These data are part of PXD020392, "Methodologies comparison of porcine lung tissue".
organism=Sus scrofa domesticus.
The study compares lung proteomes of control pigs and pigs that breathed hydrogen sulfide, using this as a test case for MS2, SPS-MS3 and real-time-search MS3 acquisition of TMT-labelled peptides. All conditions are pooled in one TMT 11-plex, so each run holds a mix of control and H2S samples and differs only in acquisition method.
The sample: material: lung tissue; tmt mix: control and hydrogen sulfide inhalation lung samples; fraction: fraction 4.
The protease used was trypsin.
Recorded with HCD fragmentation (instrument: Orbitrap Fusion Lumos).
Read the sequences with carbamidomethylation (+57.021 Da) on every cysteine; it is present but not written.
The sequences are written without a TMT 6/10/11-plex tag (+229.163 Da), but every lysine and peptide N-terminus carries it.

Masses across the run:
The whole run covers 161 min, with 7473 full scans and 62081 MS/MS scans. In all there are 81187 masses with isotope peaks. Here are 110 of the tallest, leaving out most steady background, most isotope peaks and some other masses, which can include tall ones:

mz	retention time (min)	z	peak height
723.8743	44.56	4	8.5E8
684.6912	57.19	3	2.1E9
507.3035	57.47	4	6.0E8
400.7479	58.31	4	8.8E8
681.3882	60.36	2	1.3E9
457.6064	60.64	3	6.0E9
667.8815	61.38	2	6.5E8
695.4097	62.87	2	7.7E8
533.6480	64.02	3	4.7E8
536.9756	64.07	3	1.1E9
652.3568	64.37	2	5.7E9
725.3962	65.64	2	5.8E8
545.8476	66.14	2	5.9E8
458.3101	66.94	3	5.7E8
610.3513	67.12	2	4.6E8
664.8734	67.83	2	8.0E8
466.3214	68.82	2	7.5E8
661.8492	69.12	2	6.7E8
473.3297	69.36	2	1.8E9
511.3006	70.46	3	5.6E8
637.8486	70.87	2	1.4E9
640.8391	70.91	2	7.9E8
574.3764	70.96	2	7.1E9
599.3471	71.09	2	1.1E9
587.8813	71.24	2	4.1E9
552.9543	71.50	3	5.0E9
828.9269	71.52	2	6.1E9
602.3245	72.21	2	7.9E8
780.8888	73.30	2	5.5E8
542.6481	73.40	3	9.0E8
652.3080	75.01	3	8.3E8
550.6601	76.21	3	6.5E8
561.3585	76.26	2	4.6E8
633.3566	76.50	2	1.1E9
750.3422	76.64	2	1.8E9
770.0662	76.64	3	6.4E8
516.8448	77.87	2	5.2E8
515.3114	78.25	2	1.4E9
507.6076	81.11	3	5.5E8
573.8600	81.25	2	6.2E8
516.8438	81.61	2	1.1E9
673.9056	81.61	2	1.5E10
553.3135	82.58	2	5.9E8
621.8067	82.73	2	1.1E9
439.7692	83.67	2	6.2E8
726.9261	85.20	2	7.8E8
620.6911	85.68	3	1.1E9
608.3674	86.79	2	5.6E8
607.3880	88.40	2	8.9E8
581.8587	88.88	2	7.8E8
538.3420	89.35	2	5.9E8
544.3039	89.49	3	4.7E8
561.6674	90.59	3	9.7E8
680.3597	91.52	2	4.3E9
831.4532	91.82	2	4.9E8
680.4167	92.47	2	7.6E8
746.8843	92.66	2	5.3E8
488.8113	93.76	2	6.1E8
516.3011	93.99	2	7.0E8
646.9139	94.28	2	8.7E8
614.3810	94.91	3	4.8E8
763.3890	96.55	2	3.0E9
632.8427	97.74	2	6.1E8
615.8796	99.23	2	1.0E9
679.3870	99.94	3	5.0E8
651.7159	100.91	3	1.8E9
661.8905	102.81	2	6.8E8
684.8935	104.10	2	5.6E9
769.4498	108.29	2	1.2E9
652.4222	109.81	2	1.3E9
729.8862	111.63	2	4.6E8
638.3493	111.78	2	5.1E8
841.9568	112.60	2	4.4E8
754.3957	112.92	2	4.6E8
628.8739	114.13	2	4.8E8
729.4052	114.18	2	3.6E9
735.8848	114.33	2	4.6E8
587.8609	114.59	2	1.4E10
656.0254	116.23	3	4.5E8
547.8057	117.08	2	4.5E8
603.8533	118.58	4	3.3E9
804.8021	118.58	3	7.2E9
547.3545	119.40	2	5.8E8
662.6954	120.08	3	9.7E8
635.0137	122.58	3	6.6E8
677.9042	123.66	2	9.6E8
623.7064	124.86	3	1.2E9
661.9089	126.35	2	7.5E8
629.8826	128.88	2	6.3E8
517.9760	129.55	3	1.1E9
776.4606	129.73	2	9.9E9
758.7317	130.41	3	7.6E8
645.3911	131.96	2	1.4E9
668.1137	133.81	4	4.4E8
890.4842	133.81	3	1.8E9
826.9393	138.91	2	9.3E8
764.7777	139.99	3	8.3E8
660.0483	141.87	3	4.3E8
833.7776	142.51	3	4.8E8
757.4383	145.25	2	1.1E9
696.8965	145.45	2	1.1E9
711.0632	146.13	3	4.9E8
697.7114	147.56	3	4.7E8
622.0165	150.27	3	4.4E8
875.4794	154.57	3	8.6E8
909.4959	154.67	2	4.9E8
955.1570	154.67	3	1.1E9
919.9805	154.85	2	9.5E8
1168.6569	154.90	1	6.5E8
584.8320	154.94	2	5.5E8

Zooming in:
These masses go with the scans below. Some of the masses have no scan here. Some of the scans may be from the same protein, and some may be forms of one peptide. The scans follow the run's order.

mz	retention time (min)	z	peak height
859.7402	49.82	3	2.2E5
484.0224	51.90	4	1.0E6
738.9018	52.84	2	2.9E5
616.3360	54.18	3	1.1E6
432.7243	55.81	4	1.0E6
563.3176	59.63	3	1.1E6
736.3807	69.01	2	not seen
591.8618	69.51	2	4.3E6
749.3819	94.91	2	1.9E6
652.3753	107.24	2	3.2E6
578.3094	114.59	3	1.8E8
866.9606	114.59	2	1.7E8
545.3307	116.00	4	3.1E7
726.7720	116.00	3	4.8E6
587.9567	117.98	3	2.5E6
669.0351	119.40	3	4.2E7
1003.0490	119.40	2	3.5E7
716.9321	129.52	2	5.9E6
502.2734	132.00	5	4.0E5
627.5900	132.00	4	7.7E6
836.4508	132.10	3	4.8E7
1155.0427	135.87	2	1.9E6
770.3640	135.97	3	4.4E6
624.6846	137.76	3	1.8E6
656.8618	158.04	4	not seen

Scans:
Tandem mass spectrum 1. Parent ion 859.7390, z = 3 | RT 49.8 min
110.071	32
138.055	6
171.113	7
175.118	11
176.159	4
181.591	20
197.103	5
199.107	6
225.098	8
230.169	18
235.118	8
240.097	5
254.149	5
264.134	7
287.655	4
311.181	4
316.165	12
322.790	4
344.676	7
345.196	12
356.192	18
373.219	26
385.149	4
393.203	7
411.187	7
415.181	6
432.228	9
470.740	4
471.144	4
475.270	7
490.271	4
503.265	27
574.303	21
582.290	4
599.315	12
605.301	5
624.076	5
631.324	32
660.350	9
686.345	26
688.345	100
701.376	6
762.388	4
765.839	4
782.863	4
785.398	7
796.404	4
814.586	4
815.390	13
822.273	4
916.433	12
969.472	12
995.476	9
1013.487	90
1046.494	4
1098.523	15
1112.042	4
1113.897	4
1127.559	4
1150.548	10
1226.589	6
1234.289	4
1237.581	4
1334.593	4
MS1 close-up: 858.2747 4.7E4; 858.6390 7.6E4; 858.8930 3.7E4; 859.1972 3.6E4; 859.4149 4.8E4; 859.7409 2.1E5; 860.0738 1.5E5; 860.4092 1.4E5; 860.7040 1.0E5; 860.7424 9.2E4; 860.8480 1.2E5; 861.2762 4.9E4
Annotated peaks: y1 +R 175.118; y3 +PT 373.219; y5 +PE 599.315; y6 +S 686.345; y7 +E 815.390; y8 +T 916.433; y9 +P 1013.487; y10 +H 1150.548; y11 +S 1237.581; b1 +D 345.196; b2 +S 432.228; b3 +A 503.265; b4 +A 574.303; b5 +G 631.324; b6 +G 688.345; b7 +P 785.398; b10 +PSE 1098.523; b11 +Q 1226.589; b14^2 +NSH 782.863; y3-NH3 356.192; y5-NH3 582.290; y9-H2O 995.476; y12-NH3 1334.593; a3 475.270; a6 660.350; internal-PT-CO 171.113; internal-SH-CO 197.103; internal-PT 199.107; internal-SH 225.098; internal-HP 235.118; internal-PPSE 411.187; internal-PTES 415.181; immonium H 110.071; cleaved tag 230.169
Possible peptides:
#1 DSAAGGPPSEQNSHPTESPEPTR - high, 99%
Source protein: alpha-1,2-Mannosidase (EDEM3, A0A4X1TWP9)

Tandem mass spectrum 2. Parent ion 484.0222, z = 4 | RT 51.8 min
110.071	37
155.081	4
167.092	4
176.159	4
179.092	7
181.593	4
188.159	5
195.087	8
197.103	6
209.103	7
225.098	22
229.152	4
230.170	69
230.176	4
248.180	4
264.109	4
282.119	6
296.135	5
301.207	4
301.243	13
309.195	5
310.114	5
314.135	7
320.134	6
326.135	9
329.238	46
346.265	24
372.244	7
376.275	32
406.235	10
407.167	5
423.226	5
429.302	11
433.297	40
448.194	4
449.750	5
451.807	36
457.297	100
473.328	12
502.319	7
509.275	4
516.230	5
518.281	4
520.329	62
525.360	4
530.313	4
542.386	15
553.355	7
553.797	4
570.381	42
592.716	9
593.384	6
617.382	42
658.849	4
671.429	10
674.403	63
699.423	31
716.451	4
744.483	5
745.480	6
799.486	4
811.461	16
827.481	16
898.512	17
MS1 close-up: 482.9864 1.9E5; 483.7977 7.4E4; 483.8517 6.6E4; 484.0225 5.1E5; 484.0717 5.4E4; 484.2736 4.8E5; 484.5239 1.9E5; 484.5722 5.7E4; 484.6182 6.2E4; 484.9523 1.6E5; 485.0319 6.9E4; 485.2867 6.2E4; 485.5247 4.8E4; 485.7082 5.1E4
Annotated peaks: y1 +K 376.275; y2 +G 433.297; y3 +S 520.329; y4 +P 617.382; y4^2 309.195; y5 +G 674.403; y6 +H 811.461; y6^2 406.235; y7^2 +S 449.750; y8^2 +H 518.281; y9^2 +A 553.797; b1 +V 329.238; b2 +Q 457.297; b3 +L 570.381; b4 +E 699.423; b5 +Q 827.481; b6 +A 898.512; b10^2 658.849; y3-H2O 502.319; y8-H2O^2 509.275; b3-NH3 553.355; a1 301.243; a2 429.302; a3 542.386; a4 671.429; a5 799.486; internal-GP 155.081; internal-HG-CO 167.092; internal-HG 195.087; internal-HS-CO 197.103; internal-AH 209.103; internal-HS 225.098; internal-SHG-H2O 264.109; internal-SHG 282.119; internal-AHS 296.135; immonium H 110.071; cleaved tag 230.170
Possible peptides:
#1 VQLEQAHSHGPSGK - high, 99%
Source protein: Serine/threonine-protein kinase MRCK gamma (CDC42BPG, A0A8D0VQL2)

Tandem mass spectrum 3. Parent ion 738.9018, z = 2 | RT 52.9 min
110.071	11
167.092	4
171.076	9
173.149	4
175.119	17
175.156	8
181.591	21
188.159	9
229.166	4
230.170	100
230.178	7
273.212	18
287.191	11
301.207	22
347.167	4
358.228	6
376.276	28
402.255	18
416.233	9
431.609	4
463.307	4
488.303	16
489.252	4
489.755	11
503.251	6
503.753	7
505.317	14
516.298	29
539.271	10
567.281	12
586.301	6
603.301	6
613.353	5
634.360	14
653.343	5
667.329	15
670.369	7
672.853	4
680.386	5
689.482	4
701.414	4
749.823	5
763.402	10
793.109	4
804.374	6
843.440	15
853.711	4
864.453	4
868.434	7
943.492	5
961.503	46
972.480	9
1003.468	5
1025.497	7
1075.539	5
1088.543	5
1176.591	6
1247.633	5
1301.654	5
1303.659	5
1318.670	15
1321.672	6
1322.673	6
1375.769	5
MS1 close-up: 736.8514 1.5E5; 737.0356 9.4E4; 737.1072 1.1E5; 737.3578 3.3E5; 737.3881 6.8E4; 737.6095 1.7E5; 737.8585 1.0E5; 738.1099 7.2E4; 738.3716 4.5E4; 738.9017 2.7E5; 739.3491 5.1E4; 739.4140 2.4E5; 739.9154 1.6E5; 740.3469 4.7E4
Annotated peaks: y1 +K 376.276; y2 +E 505.317; y3 +E 634.360; y4 +E 763.402; y5 +T 864.453; y6 +P 961.503; y7 +N 1075.539; y8 +T 1176.591; b1 +A 301.207; b2 +T 402.255; b3 +N 516.298; b4 +P 613.353; b6 +TE 843.440; b7 +E 972.480; y6-H2O 943.492; a1 273.212; a3 488.303; cleaved tag 230.170
Possible peptides:
#1 ATNPTEEEK - high, 99%
Source protein: Rho GTPase-activating protein 29 (ARHGAP29, F1S540)

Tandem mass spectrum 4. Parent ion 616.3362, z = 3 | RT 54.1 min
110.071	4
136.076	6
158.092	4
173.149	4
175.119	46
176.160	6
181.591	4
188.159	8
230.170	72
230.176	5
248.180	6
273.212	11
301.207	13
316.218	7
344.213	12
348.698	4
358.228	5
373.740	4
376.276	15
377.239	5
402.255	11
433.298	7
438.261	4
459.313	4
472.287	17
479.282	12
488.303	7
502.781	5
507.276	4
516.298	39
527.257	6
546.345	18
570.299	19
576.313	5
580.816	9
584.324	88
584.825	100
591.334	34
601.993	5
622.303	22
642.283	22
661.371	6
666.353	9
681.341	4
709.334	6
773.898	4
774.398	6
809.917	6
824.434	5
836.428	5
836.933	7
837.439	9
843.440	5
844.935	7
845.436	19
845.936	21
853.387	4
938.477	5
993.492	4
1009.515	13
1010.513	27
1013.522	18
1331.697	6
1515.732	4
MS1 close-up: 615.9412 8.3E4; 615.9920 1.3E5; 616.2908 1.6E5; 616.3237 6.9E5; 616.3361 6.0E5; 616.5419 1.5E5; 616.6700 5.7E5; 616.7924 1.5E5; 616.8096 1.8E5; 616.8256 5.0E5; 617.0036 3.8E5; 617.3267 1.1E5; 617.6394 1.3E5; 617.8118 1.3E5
Compared with scan 3, the neutral mass is about 370.20 Da heavier. Shared peaks include scan 3's b1, b2, b3 and b6. Moved by the same mass: that scan's y6 to 1331.697 (y9 here).
Annotated peaks: y1 +R 175.119; y4^2 +KVD 373.740; y5^2 +E 438.261; y6^2 +E 502.781; y9 +PTE 1331.697; y9^2 666.353; y11^2 +TN 773.898; b1 +A 301.207; b2 +T 402.255; b3 +N 516.298; b6 +PTE 843.440; y1-NH3 158.092; a1 273.212; a3 488.303; cleaved tag 230.170; y11^2 13C 774.398
Possible peptides:
#1 ATNPTEEEKVDR - high, 99%
Source protein: Rho GTPase-activating protein 29 (ARHGAP29, F1S540)

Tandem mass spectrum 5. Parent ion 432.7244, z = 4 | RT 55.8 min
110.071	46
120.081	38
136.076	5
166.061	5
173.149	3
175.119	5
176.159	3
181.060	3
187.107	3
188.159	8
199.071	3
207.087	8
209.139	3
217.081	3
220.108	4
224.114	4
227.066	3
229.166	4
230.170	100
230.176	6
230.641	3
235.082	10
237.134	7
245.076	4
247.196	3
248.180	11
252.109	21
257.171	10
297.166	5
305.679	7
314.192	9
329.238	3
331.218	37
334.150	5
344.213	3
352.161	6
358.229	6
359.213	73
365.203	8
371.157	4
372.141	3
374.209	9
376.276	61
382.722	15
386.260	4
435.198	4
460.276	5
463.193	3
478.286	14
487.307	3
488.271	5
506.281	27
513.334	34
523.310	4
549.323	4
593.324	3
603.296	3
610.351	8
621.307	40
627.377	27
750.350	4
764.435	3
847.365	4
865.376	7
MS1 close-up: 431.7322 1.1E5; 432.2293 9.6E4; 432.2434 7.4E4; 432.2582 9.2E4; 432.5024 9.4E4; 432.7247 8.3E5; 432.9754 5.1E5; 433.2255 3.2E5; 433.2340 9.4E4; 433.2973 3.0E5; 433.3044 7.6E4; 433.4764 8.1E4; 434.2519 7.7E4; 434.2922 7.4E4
Annotated peaks: y1 +K 376.276; y2 +H 513.334; y2^2 257.171; y3 +N 627.377; y3^2 314.192; y4 +H 764.435; y4^2 382.722; b1 +E 359.213; b2 +F 506.281; b3 +D 621.307; b4 +E 750.350; b5 +D 865.376; y3-NH3 610.351; y3-NH3^2 305.679; y4-NH3^2 374.209; b2-H2O 488.271; b3-H2O 603.296; b5-H2O 847.365; a1 331.218; a2 478.286; internal-VH-CO 209.139; internal-DE-CO 217.081; internal-HN-CO 224.114; internal-DE-H2O 227.066; internal-VH 237.134; internal-DE 245.076; internal-HN 252.109; internal-DVH 352.161; immonium H 110.071; immonium F 120.081; cleaved tag 230.170
Possible peptides:
#1 EFDEDVHNHK - high, 99%
Source protein: Elongator complex protein 4 (ELP4, A0A4X1SV64)

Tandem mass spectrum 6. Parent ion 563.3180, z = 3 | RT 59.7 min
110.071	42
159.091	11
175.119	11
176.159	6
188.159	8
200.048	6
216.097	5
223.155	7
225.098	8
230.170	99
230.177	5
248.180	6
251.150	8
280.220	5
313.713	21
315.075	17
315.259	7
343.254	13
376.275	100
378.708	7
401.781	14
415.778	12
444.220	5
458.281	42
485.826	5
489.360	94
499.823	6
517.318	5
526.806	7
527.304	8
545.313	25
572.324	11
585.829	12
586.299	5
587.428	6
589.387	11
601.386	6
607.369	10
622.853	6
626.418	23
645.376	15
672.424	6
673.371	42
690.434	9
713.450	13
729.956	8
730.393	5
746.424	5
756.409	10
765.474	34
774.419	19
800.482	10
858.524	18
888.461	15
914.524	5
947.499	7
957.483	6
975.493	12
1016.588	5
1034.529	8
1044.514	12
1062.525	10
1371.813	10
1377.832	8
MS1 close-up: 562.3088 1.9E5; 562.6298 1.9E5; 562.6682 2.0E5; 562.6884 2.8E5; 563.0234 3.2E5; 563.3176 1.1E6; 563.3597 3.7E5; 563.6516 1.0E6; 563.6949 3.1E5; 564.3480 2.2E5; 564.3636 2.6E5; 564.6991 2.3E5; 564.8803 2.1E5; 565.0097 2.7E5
Annotated peaks: y1 +K 376.275; y2 +L 489.360; y3 +H 626.418; y3^2 313.713; y4 +S 713.450; y5 +S 800.482; y6 +N 914.524; y8^2 +QT 572.324; b1 +I 343.254; b2 +D 458.281; b3 +S 545.313; b4 +Q 673.371; b5 +T 774.419; b6 +N 888.461; b7 +S 975.493; b8 +S 1062.525; b3-H2O 527.304; b5-H2O 756.409; b7-H2O 957.483; b8-H2O 1044.514; a1 315.259; a3 517.318; a4 645.376; a5 746.424; a7 947.499; a8 1034.529; internal-SQ 216.097; internal-HL-CO 223.155; internal-SH 225.098; internal-HL 251.150; immonium H 110.071; cleaved tag 230.170
Possible peptides:
#1 IDSQTNSSHLK - high, 99%
Source protein: Receptor-type tyrosine-protein phosphatase kappa (PTPRK, A0A287A519)

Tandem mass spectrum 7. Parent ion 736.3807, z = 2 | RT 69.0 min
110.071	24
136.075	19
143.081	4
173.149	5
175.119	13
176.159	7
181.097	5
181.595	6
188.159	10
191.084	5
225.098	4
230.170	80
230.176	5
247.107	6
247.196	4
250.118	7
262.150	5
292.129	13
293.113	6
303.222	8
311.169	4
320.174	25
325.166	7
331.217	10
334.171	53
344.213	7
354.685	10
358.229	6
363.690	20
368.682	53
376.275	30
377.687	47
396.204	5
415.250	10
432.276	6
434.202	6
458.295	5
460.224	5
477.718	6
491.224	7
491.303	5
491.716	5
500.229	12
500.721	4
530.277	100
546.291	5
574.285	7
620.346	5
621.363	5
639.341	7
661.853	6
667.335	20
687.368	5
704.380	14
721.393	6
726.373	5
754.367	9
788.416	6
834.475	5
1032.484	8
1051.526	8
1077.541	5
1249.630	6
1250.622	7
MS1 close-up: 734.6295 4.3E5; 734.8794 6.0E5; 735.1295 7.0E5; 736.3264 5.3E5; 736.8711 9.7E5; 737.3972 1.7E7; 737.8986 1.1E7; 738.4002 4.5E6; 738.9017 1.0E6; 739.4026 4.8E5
Annotated peaks: y1 +K 376.275; y2 +D 491.303; y3 +E 620.346; y4 +T 721.393; y5 +L 834.475; b1 +T 331.217; y7-CH4SO 1077.541; b3-CH4SO 574.285; b4-CH4SO 687.368; b5-CH4SO 788.416; b7-CH4SO 1032.484; a1 303.222; parent-CH4SO^2 704.380; cleaved tag 230.170
Possible peptides:
#1 TM(+15.99)CLTEDK - fairly high, 90%
Source protein: Zinc finger C3HC-type containing 1 (ZC3HC1, A0A4X1VTQ7)

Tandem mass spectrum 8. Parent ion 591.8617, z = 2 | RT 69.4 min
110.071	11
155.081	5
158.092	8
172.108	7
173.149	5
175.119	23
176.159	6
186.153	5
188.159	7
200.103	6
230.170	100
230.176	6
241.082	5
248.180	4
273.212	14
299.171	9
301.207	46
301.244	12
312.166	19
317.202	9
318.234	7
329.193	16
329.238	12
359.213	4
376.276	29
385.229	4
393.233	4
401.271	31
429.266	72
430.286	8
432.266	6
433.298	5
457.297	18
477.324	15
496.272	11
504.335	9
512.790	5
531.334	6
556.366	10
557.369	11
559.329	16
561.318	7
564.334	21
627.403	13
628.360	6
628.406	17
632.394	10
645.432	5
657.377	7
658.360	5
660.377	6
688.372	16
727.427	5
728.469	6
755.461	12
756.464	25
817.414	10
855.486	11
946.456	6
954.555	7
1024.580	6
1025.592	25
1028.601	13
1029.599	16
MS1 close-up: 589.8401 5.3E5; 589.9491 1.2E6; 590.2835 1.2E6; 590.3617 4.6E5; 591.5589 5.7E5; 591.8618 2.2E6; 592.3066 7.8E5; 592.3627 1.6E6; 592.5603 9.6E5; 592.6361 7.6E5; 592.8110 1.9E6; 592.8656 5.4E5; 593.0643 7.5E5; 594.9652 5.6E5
Annotated peaks: no assignments
Possible peptides: unidentified
Some peaks fit a peptide that may have been co-isolated: SLEEEEQATPPSAHQQK, charge 4, m/z 592.56; its peaks: y1 376.276; b2 430.286; y2 504.335; b3 559.329; y3 632.394; b4 688.372; b5 817.414; b6 946.456; y7 1024.580

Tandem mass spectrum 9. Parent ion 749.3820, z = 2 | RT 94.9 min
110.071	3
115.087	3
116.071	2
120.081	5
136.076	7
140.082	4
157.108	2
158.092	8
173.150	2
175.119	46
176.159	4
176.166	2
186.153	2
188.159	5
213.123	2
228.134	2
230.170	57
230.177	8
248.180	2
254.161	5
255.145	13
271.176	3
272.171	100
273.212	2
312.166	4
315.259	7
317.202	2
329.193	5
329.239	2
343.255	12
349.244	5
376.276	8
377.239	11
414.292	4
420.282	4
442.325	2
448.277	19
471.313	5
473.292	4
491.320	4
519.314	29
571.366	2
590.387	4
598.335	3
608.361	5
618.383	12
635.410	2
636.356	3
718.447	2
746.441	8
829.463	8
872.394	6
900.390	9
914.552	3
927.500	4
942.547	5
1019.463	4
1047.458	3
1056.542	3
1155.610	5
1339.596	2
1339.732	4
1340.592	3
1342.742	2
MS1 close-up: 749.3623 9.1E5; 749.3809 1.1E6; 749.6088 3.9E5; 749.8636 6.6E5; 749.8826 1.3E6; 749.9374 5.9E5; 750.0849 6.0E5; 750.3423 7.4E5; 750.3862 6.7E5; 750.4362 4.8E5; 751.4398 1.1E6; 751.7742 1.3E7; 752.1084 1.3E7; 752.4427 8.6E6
Annotated peaks: y1 +R 175.119; y2 +P 272.171; b1 +F 377.239; b2 +A 448.277; b3 +A 519.314; b4 +V 618.383; b5 +Q 746.441; y1-H2O 157.108; y1-NH3 158.092; y2-H2O 254.161; y2-NH3 255.145; a1 349.244; a2 420.282; a3 491.320; a4 590.387; a5 718.447; internal-VQ 228.134; immonium F 120.081; immonium Y 136.076; cleaved tag 230.170
Possible peptides:
#1 FAAVQYSDDPR - high, 99%
Source protein: Collagen alpha-1(VII) chain (COL7A1, A0A8D1EJ20)

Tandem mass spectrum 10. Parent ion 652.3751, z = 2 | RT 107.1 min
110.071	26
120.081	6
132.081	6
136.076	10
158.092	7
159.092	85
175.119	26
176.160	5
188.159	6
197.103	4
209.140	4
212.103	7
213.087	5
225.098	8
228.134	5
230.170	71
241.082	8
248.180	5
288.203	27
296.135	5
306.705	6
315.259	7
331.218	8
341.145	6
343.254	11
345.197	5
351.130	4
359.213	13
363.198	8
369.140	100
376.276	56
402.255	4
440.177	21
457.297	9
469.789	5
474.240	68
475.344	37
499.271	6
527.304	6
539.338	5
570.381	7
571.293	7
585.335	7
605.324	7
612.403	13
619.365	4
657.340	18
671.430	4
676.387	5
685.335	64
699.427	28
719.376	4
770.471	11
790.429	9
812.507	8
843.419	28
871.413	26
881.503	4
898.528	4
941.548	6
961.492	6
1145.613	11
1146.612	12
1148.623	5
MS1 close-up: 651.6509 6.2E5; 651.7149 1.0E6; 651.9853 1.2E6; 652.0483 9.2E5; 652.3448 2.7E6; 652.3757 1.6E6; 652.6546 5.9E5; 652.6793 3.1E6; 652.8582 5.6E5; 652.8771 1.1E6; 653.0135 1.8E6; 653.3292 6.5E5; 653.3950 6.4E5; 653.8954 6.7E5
Annotated peaks: y1 +R 175.119; y3 +ST 363.198; y5 +LE 605.324; y8 +NLE 961.492; b1 +L 343.254; b2 +N 457.297; b3 +L 570.381; b4 +E 699.427; b5 +L 812.507; b6 +E 941.548; y1-NH3 158.092; a1 315.259; a4 671.430; cleaved tag 230.170
Possible peptides:
#1 LNLELESTR - high, 99%
Source protein: Rho GTPase-activating protein 29 (ARHGAP29, F1S540)
Apparently also in the isolation window: EDPNWWQASHVK, charge 3, m/z 652.34; its peaks: y1 376.276; b2 474.240; y2 475.344; b3 571.293; y3 612.403; b4 685.335; y5 770.471; b5 871.413; y6 898.528

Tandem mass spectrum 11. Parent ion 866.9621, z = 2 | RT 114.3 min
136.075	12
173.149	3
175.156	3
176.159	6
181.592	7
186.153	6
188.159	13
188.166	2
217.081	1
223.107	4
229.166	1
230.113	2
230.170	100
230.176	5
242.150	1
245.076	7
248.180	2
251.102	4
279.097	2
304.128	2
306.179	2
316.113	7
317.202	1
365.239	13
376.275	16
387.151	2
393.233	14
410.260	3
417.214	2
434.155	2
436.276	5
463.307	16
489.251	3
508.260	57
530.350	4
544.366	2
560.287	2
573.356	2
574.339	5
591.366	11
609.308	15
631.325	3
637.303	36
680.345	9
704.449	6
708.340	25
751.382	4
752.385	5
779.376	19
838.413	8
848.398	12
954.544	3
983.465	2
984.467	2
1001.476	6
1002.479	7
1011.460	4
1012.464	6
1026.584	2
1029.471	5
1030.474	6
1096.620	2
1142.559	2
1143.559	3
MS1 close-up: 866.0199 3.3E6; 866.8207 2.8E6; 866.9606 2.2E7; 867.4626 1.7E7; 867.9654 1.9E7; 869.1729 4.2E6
Annotated peaks: y1 +K 376.275; y2 +S 463.307; y3 +Q 591.366; y4 +I 704.449; y6 +SY 954.544; y8 +AA 1096.620; b1 +Y 393.233; b2 +D 508.260; b3 +E 637.303; b4 +A 708.340; b5 +A 779.376; b7 +SY 1029.471; b8 +I 1142.559; y3-H2O 573.356; y3-NH3 574.339; b6-H2O 848.398; b7-H2O 1011.460; a1 365.239; a3 609.308; a4 680.345; a5 751.382; a7 1001.476; internal-DE-CO 217.081; internal-SY-CO 223.107; internal-AAS 230.113; internal-IQ 242.150; internal-DE 245.076; internal-SY 251.102; internal-DEA 316.113; internal-DEAA 387.151; immonium Y 136.075; cleaved tag 230.170; b7 13C 1030.474
Possible peptides:
#1 YDEAASYIQSK - high, 99%
Source protein: Guanine nucleotide-binding protein G(i) subunit alpha-2 (GNAI2, Q06AS6)

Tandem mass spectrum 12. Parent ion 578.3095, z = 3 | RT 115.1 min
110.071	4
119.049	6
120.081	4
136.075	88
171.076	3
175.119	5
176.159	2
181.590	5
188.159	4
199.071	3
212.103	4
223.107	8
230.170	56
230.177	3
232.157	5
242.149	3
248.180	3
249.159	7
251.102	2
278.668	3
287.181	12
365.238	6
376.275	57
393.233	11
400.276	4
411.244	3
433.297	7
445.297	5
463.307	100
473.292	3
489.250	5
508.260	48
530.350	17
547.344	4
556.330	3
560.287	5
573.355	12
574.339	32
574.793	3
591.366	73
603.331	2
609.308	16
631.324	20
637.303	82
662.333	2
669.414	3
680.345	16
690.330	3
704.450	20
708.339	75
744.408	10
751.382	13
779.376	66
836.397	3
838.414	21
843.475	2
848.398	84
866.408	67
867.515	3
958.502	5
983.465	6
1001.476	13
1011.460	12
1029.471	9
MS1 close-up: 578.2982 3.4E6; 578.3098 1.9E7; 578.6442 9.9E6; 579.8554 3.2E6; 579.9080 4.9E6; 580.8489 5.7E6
Same neutral mass as scan 11, at another charge. Recurring here: scan 11's b3, b4, b5, b7, y1, y2, y3 and y4.
Annotated peaks: y1 +K 376.275; y2 +S 463.307; y2^2 232.157; y3 +Q 591.366; y4 +I 704.450; y5 +Y 867.515; b1 +Y 393.233; b2 +D 508.260; b3 +E 637.303; b4 +A 708.339; b5 +A 779.376; b6 +S 866.408; b7 +Y 1029.471; y2-H2O 445.297; y3-H2O 573.355; y3-NH3 574.339; y3-H2O^2 287.181; y10-NH3^2 662.333; b4-H2O 690.330; b6-H2O 848.398; b7-H2O 1011.460; a1 365.238; a3 609.308; a4 680.345; a5 751.382; a6 838.414; a7 1001.476; internal-SY-CO 223.107; internal-IQ 242.149; internal-SY 251.102; immonium Y 136.075; cleaved tag 230.170
Possible peptides:
#1 YDEAASYIQSK - high, 99%
Source protein: Guanine nucleotide-binding protein G(i) subunit alpha-2 (GNAI2, Q06AS6)

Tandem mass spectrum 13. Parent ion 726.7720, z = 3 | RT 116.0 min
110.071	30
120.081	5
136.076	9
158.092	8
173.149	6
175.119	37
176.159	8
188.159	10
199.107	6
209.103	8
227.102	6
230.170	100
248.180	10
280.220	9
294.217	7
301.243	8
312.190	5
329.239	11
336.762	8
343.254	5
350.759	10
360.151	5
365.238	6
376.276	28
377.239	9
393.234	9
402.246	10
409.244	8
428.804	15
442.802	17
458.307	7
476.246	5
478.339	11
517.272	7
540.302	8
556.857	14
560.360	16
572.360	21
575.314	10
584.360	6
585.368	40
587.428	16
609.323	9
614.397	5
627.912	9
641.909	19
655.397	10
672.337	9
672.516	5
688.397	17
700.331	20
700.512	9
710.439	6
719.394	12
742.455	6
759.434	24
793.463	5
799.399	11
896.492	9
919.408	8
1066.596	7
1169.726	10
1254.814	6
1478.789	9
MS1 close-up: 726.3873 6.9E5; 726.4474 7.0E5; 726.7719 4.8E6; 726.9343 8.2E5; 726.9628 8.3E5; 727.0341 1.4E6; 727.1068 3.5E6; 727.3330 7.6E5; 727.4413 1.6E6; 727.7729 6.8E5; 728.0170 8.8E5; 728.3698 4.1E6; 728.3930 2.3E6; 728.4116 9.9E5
Annotated peaks: y1 +R 175.119; y4 +VSD 476.246; y5 +V 575.314; y6 +I 688.397; y7 +A 759.434; y8 +H 896.492; y10 +GL 1066.596; y14 1478.789; b1 +K 587.428; b1^2 294.217; b2 +L 700.512; b2^2 350.759; b4^2 +PS 442.802; b6^2 +VE 556.857; b7 +G 1169.726; b7^2 585.368; b8^2 +L 641.909; b9^2 +H 710.439; y1-NH3 158.092; y3-NH3 360.151; a2 672.516; immonium H 110.071; cleaved tag 230.170
Possible peptides:
#1 KLPSVEGLHAIVVSDR - high, 99%
Source protein: Ragulator complex protein LAMTOR3 (A0A8D0WEX0)

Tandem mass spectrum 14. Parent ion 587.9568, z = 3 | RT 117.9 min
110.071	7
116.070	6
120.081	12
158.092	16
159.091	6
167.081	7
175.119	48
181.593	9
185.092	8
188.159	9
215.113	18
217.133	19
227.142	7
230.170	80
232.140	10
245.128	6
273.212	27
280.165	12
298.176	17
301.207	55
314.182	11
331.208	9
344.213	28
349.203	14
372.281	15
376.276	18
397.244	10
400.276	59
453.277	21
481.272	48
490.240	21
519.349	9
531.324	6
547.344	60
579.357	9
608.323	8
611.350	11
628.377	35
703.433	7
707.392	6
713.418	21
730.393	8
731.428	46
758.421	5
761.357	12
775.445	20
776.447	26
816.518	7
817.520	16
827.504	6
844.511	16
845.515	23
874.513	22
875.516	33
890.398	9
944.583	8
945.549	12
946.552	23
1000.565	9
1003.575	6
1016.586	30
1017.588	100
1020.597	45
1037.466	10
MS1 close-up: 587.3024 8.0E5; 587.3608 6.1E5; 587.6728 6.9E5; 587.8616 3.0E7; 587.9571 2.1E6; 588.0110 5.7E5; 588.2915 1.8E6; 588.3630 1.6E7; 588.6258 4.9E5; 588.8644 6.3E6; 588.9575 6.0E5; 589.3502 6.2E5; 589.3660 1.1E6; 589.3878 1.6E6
Annotated peaks: y1 +R 175.119; y3 +WE 490.240; y6 +GVD 761.357; y7 +E 890.398; y8 +F 1037.466; b1 +N 344.213; b2 +H 481.272; y1-NH3 158.092; a2 453.277; immonium H 110.071; immonium F 120.081; immonium W 159.091; cleaved tag 230.170
Possible peptides:
#1 NHPFFEGVDWER - high, 99%
Source protein: Serine/threonine-protein kinase MRCK gamma (CDC42BPG, A0A8D0VQL2)

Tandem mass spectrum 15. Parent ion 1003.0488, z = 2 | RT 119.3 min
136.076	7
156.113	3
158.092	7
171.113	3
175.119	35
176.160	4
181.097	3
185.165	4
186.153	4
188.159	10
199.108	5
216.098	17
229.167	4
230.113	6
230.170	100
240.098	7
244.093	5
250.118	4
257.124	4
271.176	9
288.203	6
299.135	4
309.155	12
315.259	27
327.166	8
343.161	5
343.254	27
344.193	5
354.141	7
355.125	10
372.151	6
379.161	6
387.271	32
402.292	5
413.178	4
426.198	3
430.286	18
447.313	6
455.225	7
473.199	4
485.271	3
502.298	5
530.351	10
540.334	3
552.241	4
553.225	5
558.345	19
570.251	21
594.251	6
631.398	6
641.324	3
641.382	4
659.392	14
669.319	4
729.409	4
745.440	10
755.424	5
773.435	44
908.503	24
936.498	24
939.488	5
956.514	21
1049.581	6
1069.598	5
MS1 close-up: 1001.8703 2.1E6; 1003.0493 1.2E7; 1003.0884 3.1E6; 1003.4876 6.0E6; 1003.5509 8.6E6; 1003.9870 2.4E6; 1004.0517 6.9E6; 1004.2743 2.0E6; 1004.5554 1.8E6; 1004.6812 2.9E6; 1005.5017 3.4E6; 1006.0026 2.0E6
Annotated peaks: y1 +R 175.119; y2 +L 288.203; y3 +V 387.271; y4 +D 502.298; y8 956.514; y9 +I 1069.598; b1 +I 343.254; b2 +S 430.286; b3 +Q 558.345; b4 +T 659.392; b5 +N 773.435; b6 +Y 936.498; b7 +I 1049.581; y1-NH3 158.092; y2-NH3 271.176; y4-NH3 485.271; y8-NH3 939.488; b3-H2O 540.334; b4-H2O 641.382; b5-H2O 755.424; a1 315.259; a2 402.292; a3 530.351; a4 631.398; a5 745.440; a6 908.503; internal-PT-CO 171.113; internal-PT-H2O 181.097; internal-PT 199.108; internal-SQ 216.098; internal-QT 230.113; internal-QD 244.093; internal-QQ 257.124; internal-PTQ-H2O 309.155; internal-PTQ 327.166; internal-QDV 343.161; internal-QQD 372.151; internal-TNY 379.161; internal-PTQQ 455.225; internal-TQQD 473.199; internal-PTQQD 570.251; internal-PTQQDV 669.319; immonium Y 136.076; cleaved tag 230.170
Possible peptides:
#1 ISQTNYIPTQQDVLR - high, 99%
Source protein: a variant or close relative of Guanine nucleotide-binding protein G(i) subunit alpha-2 (GNAI2, Q06AS6)

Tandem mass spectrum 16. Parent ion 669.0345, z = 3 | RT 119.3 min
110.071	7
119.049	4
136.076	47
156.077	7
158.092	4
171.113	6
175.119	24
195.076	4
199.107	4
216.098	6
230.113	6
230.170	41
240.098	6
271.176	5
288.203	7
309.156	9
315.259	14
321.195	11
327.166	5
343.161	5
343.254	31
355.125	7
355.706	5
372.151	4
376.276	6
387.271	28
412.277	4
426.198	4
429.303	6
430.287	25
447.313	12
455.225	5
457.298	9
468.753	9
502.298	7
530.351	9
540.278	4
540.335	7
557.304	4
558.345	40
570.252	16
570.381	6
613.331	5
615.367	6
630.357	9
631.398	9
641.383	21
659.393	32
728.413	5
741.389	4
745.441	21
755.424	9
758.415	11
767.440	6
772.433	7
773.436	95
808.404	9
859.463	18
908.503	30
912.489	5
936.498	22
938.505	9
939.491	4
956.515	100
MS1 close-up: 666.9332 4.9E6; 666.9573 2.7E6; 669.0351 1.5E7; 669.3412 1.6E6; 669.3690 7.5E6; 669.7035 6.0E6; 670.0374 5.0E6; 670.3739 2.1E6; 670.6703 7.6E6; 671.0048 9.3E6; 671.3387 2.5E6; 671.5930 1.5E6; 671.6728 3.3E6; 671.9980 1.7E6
The same neutral mass as scan 15, in a different charge state and at about the same time. Shared peaks include scan 15's b4, b5, b6, y1, y2, y3, y4 and y8.
Annotated peaks: y1 +R 175.119; y2 +L 288.203; y3 +V 387.271; y4 +D 502.298; y5 +Q 630.357; y6 +Q 758.415; y7 +T 859.463; y8 +P 956.515; b1 +I 343.254; b2 +S 430.287; b3 +Q 558.345; b4 +T 659.393; b5 +N 773.436; b6 +Y 936.498; y1-NH3 158.092; y2-NH3 271.176; y5-NH3 613.331; y6-NH3 741.389; y8-H2O 938.505; y8-NH3 939.491; b2-H2O 412.277; b3-H2O 540.335; b4-H2O 641.383; b5-H2O 755.424; a1 315.259; a3 530.351; a4 631.398; a5 745.441; a6 908.503; internal-PT-CO 171.113; internal-PT 199.107; internal-SQ 216.098; internal-QT 230.113; internal-PTQ-H2O 309.156; internal-PTQ 327.166; internal-QDV 343.161; internal-QQD 372.151; internal-PTQQ 455.225; internal-PTQQD 570.252; immonium Y 136.076; cleaved tag 230.170
Possible peptides:
#1 ISQTNYIPTQQDVLR - high, 99%
Source protein: a variant or close relative of Guanine nucleotide-binding protein G(i) subunit alpha-2 (GNAI2, Q06AS6)

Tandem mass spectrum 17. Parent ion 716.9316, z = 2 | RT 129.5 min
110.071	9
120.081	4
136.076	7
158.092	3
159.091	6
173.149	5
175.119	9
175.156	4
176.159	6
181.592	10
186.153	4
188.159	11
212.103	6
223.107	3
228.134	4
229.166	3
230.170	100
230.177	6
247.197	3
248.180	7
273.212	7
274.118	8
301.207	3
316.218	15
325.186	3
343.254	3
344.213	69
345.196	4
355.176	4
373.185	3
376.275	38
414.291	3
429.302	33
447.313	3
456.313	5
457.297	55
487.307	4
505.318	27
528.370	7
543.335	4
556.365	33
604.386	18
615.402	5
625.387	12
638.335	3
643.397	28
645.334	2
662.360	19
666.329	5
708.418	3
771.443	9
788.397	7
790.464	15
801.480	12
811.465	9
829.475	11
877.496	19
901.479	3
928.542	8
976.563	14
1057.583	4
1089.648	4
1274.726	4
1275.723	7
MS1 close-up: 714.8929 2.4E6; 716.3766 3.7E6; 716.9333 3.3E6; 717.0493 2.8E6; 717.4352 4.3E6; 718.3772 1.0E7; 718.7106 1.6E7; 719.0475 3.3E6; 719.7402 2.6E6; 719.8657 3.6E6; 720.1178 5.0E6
Annotated peaks: y1 +K 376.275; y2 +E 505.318; y3 +V 604.386; y4 +W 790.464; y5 +S 877.496; y6 +V 976.563; y7 +I 1089.648; b1 +N 344.213; b2 +I 457.297; b3 +V 556.365; b4 +S 643.397; b5 +W 829.475; b6 +V 928.542; b7 +E 1057.583; y2-H2O 487.307; b4-H2O 625.387; b5-H2O 811.465; a1 316.218; a2 429.302; a3 528.370; a4 615.402; a5 801.480; parent-NH3^2 708.418; internal-SW 274.118; internal-VSW-H2O 355.176; internal-VSW 373.185; immonium W 159.091; cleaved tag 230.170
Possible peptides:
#1 NIVSWVEK - high, 99%
Source protein: Rho GTPase-activating protein 29 (ARHGAP29, F1S540)

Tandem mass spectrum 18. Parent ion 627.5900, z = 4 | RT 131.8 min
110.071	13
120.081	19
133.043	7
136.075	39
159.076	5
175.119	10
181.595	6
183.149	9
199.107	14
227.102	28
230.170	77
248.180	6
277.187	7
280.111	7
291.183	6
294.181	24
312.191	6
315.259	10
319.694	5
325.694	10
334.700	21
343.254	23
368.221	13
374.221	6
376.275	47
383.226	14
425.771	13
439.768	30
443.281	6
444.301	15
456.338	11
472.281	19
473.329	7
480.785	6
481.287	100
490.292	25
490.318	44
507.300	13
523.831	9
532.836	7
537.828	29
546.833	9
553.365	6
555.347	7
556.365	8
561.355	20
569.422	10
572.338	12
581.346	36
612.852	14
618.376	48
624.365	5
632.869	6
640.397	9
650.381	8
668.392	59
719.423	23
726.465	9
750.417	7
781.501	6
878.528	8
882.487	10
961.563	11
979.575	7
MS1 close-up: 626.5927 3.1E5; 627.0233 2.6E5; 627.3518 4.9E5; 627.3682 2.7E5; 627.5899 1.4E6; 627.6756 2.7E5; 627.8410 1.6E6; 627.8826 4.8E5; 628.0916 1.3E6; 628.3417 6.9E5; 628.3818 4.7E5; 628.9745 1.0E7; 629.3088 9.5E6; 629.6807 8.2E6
Annotated peaks: y1 +K 376.275; y2 +N 490.318; y3 +A 561.355; y4 +G 618.376; y5 +T 719.423; y6 +Y 882.487; b1 +I 343.254; b2 +T 444.301; b3^2 +H 291.183; b4 +S 668.392; b4^2 334.700; b5^2 +P 383.226; b6 +L 878.528; b6^2 439.768; b7 +T 979.575; b7^2 490.292; b8^2 +I 546.833; b4-H2O 650.381; b4-H2O^2 325.694; b5-H2O^2 374.221; b7-H2O 961.563; b7-H2O^2 481.287; b8-H2O^2 537.828; a1 315.259; a3 553.365; a4 640.397; internal-TG 159.076; internal-PE-CO 199.107; internal-PE 227.102; internal-PLT-H2O 294.181; internal-PLT 312.191; immonium H 110.071; immonium F 120.081; immonium C(cam) 133.043; immonium Y 136.075; cleaved tag 230.170
Possible peptides:
#1 ITHSPLTICFPEYTGANK - high, 99%
Source protein: Guanine nucleotide-binding protein G(i) subunit alpha-2 (GNAI2, Q06AS6)

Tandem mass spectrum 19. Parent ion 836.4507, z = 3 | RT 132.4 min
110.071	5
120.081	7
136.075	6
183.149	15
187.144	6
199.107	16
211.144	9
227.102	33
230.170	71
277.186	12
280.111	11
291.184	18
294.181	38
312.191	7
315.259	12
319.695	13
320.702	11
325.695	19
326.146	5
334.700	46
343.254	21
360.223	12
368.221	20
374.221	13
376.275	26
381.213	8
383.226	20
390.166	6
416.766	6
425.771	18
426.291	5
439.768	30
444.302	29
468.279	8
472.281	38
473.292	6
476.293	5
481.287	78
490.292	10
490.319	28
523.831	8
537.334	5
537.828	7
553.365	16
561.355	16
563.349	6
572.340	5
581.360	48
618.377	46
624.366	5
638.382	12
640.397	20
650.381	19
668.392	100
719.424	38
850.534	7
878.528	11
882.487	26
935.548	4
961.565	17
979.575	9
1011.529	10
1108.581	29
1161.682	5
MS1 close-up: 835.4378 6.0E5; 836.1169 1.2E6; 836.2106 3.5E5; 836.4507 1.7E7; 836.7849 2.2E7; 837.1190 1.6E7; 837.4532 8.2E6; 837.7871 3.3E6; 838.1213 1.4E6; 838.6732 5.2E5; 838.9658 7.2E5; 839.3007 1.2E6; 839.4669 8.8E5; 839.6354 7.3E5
The same neutral mass as scan 18, in a different charge state. The peaks in common include that scan's b7, b7^2, y1, y2, y3, y4, y5 and y6.
Annotated peaks: y1 +K 376.275; y2 +N 490.319; y3 +A 561.355; y4 +G 618.377; y5 +T 719.424; y6 +Y 882.487; y7 +E 1011.529; y8 +P 1108.581; b1 +I 343.254; b2 +T 444.302; b3 +H 581.360; b3^2 291.184; b4 +S 668.392; b4^2 334.700; b5^2 +P 383.226; b6 +L 878.528; b6^2 439.768; b7 +T 979.575; b7^2 490.292; y2-NH3 473.292; b2-H2O 426.291; b3-H2O 563.349; b4-H2O 650.381; b4-H2O^2 325.695; b5-H2O^2 374.221; b7-H2O 961.565; b7-H2O^2 481.287; b8-H2O^2 537.828; a1 315.259; a3 553.365; a4 640.397; a6 850.534; internal-PL-CO 183.149; internal-PE-CO 199.107; internal-PL 211.144; internal-PE 227.102; internal-PLT-H2O 294.181; internal-PLT 312.191; internal-THS 326.146; internal-PEY 390.166; immonium H 110.071; immonium F 120.081; immonium Y 136.075; cleaved tag 230.170
Possible peptides:
#1 ITHSPLTICFPEYTGANK - high, 99%
Source protein: Guanine nucleotide-binding protein G(i) subunit alpha-2 (GNAI2, Q06AS6)

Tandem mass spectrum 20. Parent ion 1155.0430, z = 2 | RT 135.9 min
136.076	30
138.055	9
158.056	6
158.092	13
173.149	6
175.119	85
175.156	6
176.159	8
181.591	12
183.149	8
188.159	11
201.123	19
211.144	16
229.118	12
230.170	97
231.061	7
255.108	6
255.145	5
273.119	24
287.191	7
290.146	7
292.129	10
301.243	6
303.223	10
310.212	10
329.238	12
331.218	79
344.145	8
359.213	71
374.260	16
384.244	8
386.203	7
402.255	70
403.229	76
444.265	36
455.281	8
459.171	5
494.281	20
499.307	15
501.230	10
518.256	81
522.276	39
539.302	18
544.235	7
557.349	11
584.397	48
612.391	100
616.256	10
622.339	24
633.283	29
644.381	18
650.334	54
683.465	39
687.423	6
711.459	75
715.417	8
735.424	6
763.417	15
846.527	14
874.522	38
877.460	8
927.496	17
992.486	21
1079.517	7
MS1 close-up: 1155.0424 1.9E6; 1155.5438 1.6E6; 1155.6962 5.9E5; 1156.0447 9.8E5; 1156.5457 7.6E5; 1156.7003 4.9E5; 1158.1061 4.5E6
Annotated peaks: y1 +R 175.119; y2 +D 290.146; y3 +L 403.229; y4 +D 518.256; y5 +N(+0.98) 633.283; b1 +E 359.213; b2 +Y 522.276; b3 +Q 650.334; b4 +L 763.417; b5 +N 877.460; b6 +D 992.486; b7 +S 1079.517; y1-NH3 158.092; y2-NH3 273.119; y3-NH3 386.203; y4-NH3 501.230; y5-NH3 616.256; a1 331.218; a2 494.281; a3 622.339; a4 735.424; internal-LN(+0.98)-CO 201.123; internal-LN(+0.98) 229.118; internal-N(+0.98)D 231.061; internal-YQ 292.129; internal-LN(+0.98)D 344.145; internal-N(+0.98)DLD 459.171; immonium Y 136.076; cleaved tag 230.170
Possible peptides:
#1 EYQLNDSASYYLN(+0.98)DLDR - high, 99%
Source protein: a variant or close relative of Guanine nucleotide-binding protein G(i) subunit alpha-2 (GNAI2, Q06AS6)

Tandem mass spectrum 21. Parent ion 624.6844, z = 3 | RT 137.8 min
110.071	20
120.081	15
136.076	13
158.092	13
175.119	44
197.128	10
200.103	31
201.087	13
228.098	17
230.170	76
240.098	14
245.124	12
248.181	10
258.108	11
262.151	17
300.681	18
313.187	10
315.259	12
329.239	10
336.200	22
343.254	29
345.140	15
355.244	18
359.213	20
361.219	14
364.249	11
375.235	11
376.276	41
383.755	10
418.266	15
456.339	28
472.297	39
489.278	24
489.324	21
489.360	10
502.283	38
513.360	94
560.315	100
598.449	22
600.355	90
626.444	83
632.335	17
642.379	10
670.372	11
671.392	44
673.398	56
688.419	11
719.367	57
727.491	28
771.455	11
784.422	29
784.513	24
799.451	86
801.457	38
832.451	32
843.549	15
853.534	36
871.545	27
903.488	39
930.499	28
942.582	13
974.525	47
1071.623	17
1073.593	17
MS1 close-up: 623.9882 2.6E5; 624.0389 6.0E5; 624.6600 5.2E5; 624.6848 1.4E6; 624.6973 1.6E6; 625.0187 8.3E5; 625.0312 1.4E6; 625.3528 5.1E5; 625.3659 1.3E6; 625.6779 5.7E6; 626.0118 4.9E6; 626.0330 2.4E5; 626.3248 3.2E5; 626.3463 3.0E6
Annotated peaks: y1 +R 175.119; y3 +VT 375.235; y5 +QE 632.335; y6 +S 719.367; y7 +L 832.451; y8 +A 903.488; y9 +A 974.525; y10 +V 1073.593; b1 +E 359.213; b2 +L 472.297; b3 +Q 600.355; b4 +A 671.392; b5 +Q 799.451; y1-NH3 158.092; a5 771.455; internal-LQA 313.187; internal-SQE 345.140; cleaved tag 230.170
Possible peptides:
#1 ELQAQVAALSQEVTR - high, 99%
Source protein: Serine/threonine-protein kinase MRCK gamma (CDC42BPG, A0A8D0VQL2)
Apparently also in the isolation window: LLGLTGSAEQIAQVSR, charge 3, m/z 624.70; its peaks: y2 262.151; y3 361.219; b2 456.339; y4 489.278; b3 513.360; y5 560.315; b4 626.444; y6 673.398; b5 727.491; b6 784.513; y7 801.457; b7 871.545; y8 930.499; b8 942.582; b9 1071.623

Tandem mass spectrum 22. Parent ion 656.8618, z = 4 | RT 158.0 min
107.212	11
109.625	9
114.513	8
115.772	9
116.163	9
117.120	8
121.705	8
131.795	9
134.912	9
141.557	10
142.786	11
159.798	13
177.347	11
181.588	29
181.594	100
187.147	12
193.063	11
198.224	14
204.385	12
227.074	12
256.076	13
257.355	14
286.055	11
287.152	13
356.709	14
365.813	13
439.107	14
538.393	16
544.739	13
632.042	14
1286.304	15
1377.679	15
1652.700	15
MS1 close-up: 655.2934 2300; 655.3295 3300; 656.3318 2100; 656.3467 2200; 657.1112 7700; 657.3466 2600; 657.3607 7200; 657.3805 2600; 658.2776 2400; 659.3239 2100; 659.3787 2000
Annotated peaks: no assignments
Possible peptides: unassigned

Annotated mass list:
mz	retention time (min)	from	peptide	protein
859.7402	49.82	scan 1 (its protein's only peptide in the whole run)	DSAAGGPPSEQNSHPTESPEPTR	EDEM3 (rests on one peptide)
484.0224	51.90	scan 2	VQLEQAHSHGPSGK	CDC42BPG
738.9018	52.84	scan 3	ATNPTEEEK	ARHGAP29
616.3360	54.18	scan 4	ATNPTEEEKVDR	ARHGAP29
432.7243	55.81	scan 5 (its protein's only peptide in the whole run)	EFDEDVHNHK	ELP4 (rests on one peptide)
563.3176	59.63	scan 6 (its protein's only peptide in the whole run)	IDSQTNSSHLK	PTPRK (rests on one peptide)
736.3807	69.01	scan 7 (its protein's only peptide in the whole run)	TM(+15.99)CLTEDK	ZC3HC1 (rests on one peptide)
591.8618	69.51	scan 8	unlabelled	-
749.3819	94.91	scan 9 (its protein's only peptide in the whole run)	FAAVQYSDDPR	COL7A1 (rests on one peptide)
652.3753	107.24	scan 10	LNLELESTR	ARHGAP29
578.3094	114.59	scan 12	YDEAASYIQSK	GNAI2
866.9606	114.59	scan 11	YDEAASYIQSK	GNAI2
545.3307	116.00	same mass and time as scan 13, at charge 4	KLPSVEGLHAIVVSDR	Ragulator complex protein LAMTOR3 (A0A8D0WEX0)
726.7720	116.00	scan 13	KLPSVEGLHAIVVSDR	Ragulator complex protein LAMTOR3 (A0A8D0WEX0)
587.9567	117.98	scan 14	NHPFFEGVDWER	CDC42BPG
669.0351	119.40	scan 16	ISQTNYIPTQQDVLR	a variant or close relative of GNAI2
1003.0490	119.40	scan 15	ISQTNYIPTQQDVLR	a variant or close relative of GNAI2
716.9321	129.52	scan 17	NIVSWVEK	ARHGAP29
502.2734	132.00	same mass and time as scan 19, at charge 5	ITHSPLTICFPEYTGANK	GNAI2
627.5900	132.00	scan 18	ITHSPLTICFPEYTGANK	GNAI2
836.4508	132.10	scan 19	ITHSPLTICFPEYTGANK	GNAI2
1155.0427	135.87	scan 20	EYQLNDSASYYLN(+0.98)DLDR	a variant or close relative of GNAI2
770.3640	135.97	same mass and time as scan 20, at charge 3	EYQLNDSASYYLN(+0.98)DLDR	a variant or close relative of GNAI2
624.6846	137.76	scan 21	ELQAQVAALSQEVTR	CDC42BPG
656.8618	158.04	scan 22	unlabelled	-

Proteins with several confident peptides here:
- Scans 2, 14 and 21: 3 peptides of Serine/threonine-protein kinase MRCK gamma (CDC42BPG, A0A8D0VQL2). These scans cover residues 333-344, 552-566 and 616-629 of its 1590 residues.
- Scans 3, 4, 10 and 17: 4 peptides of Rho GTPase-activating protein 29 (ARHGAP29, F1S540). These scans cover residues 221-228, 230-238 and 469-480 of its 1260 residues.
- Scans 11, 12, 15, 16, 18, 19 and 20: 4 peptides of Guanine nucleotide-binding protein G(i) subunit alpha-2 (GNAI2, Q06AS6) or of its close relatives.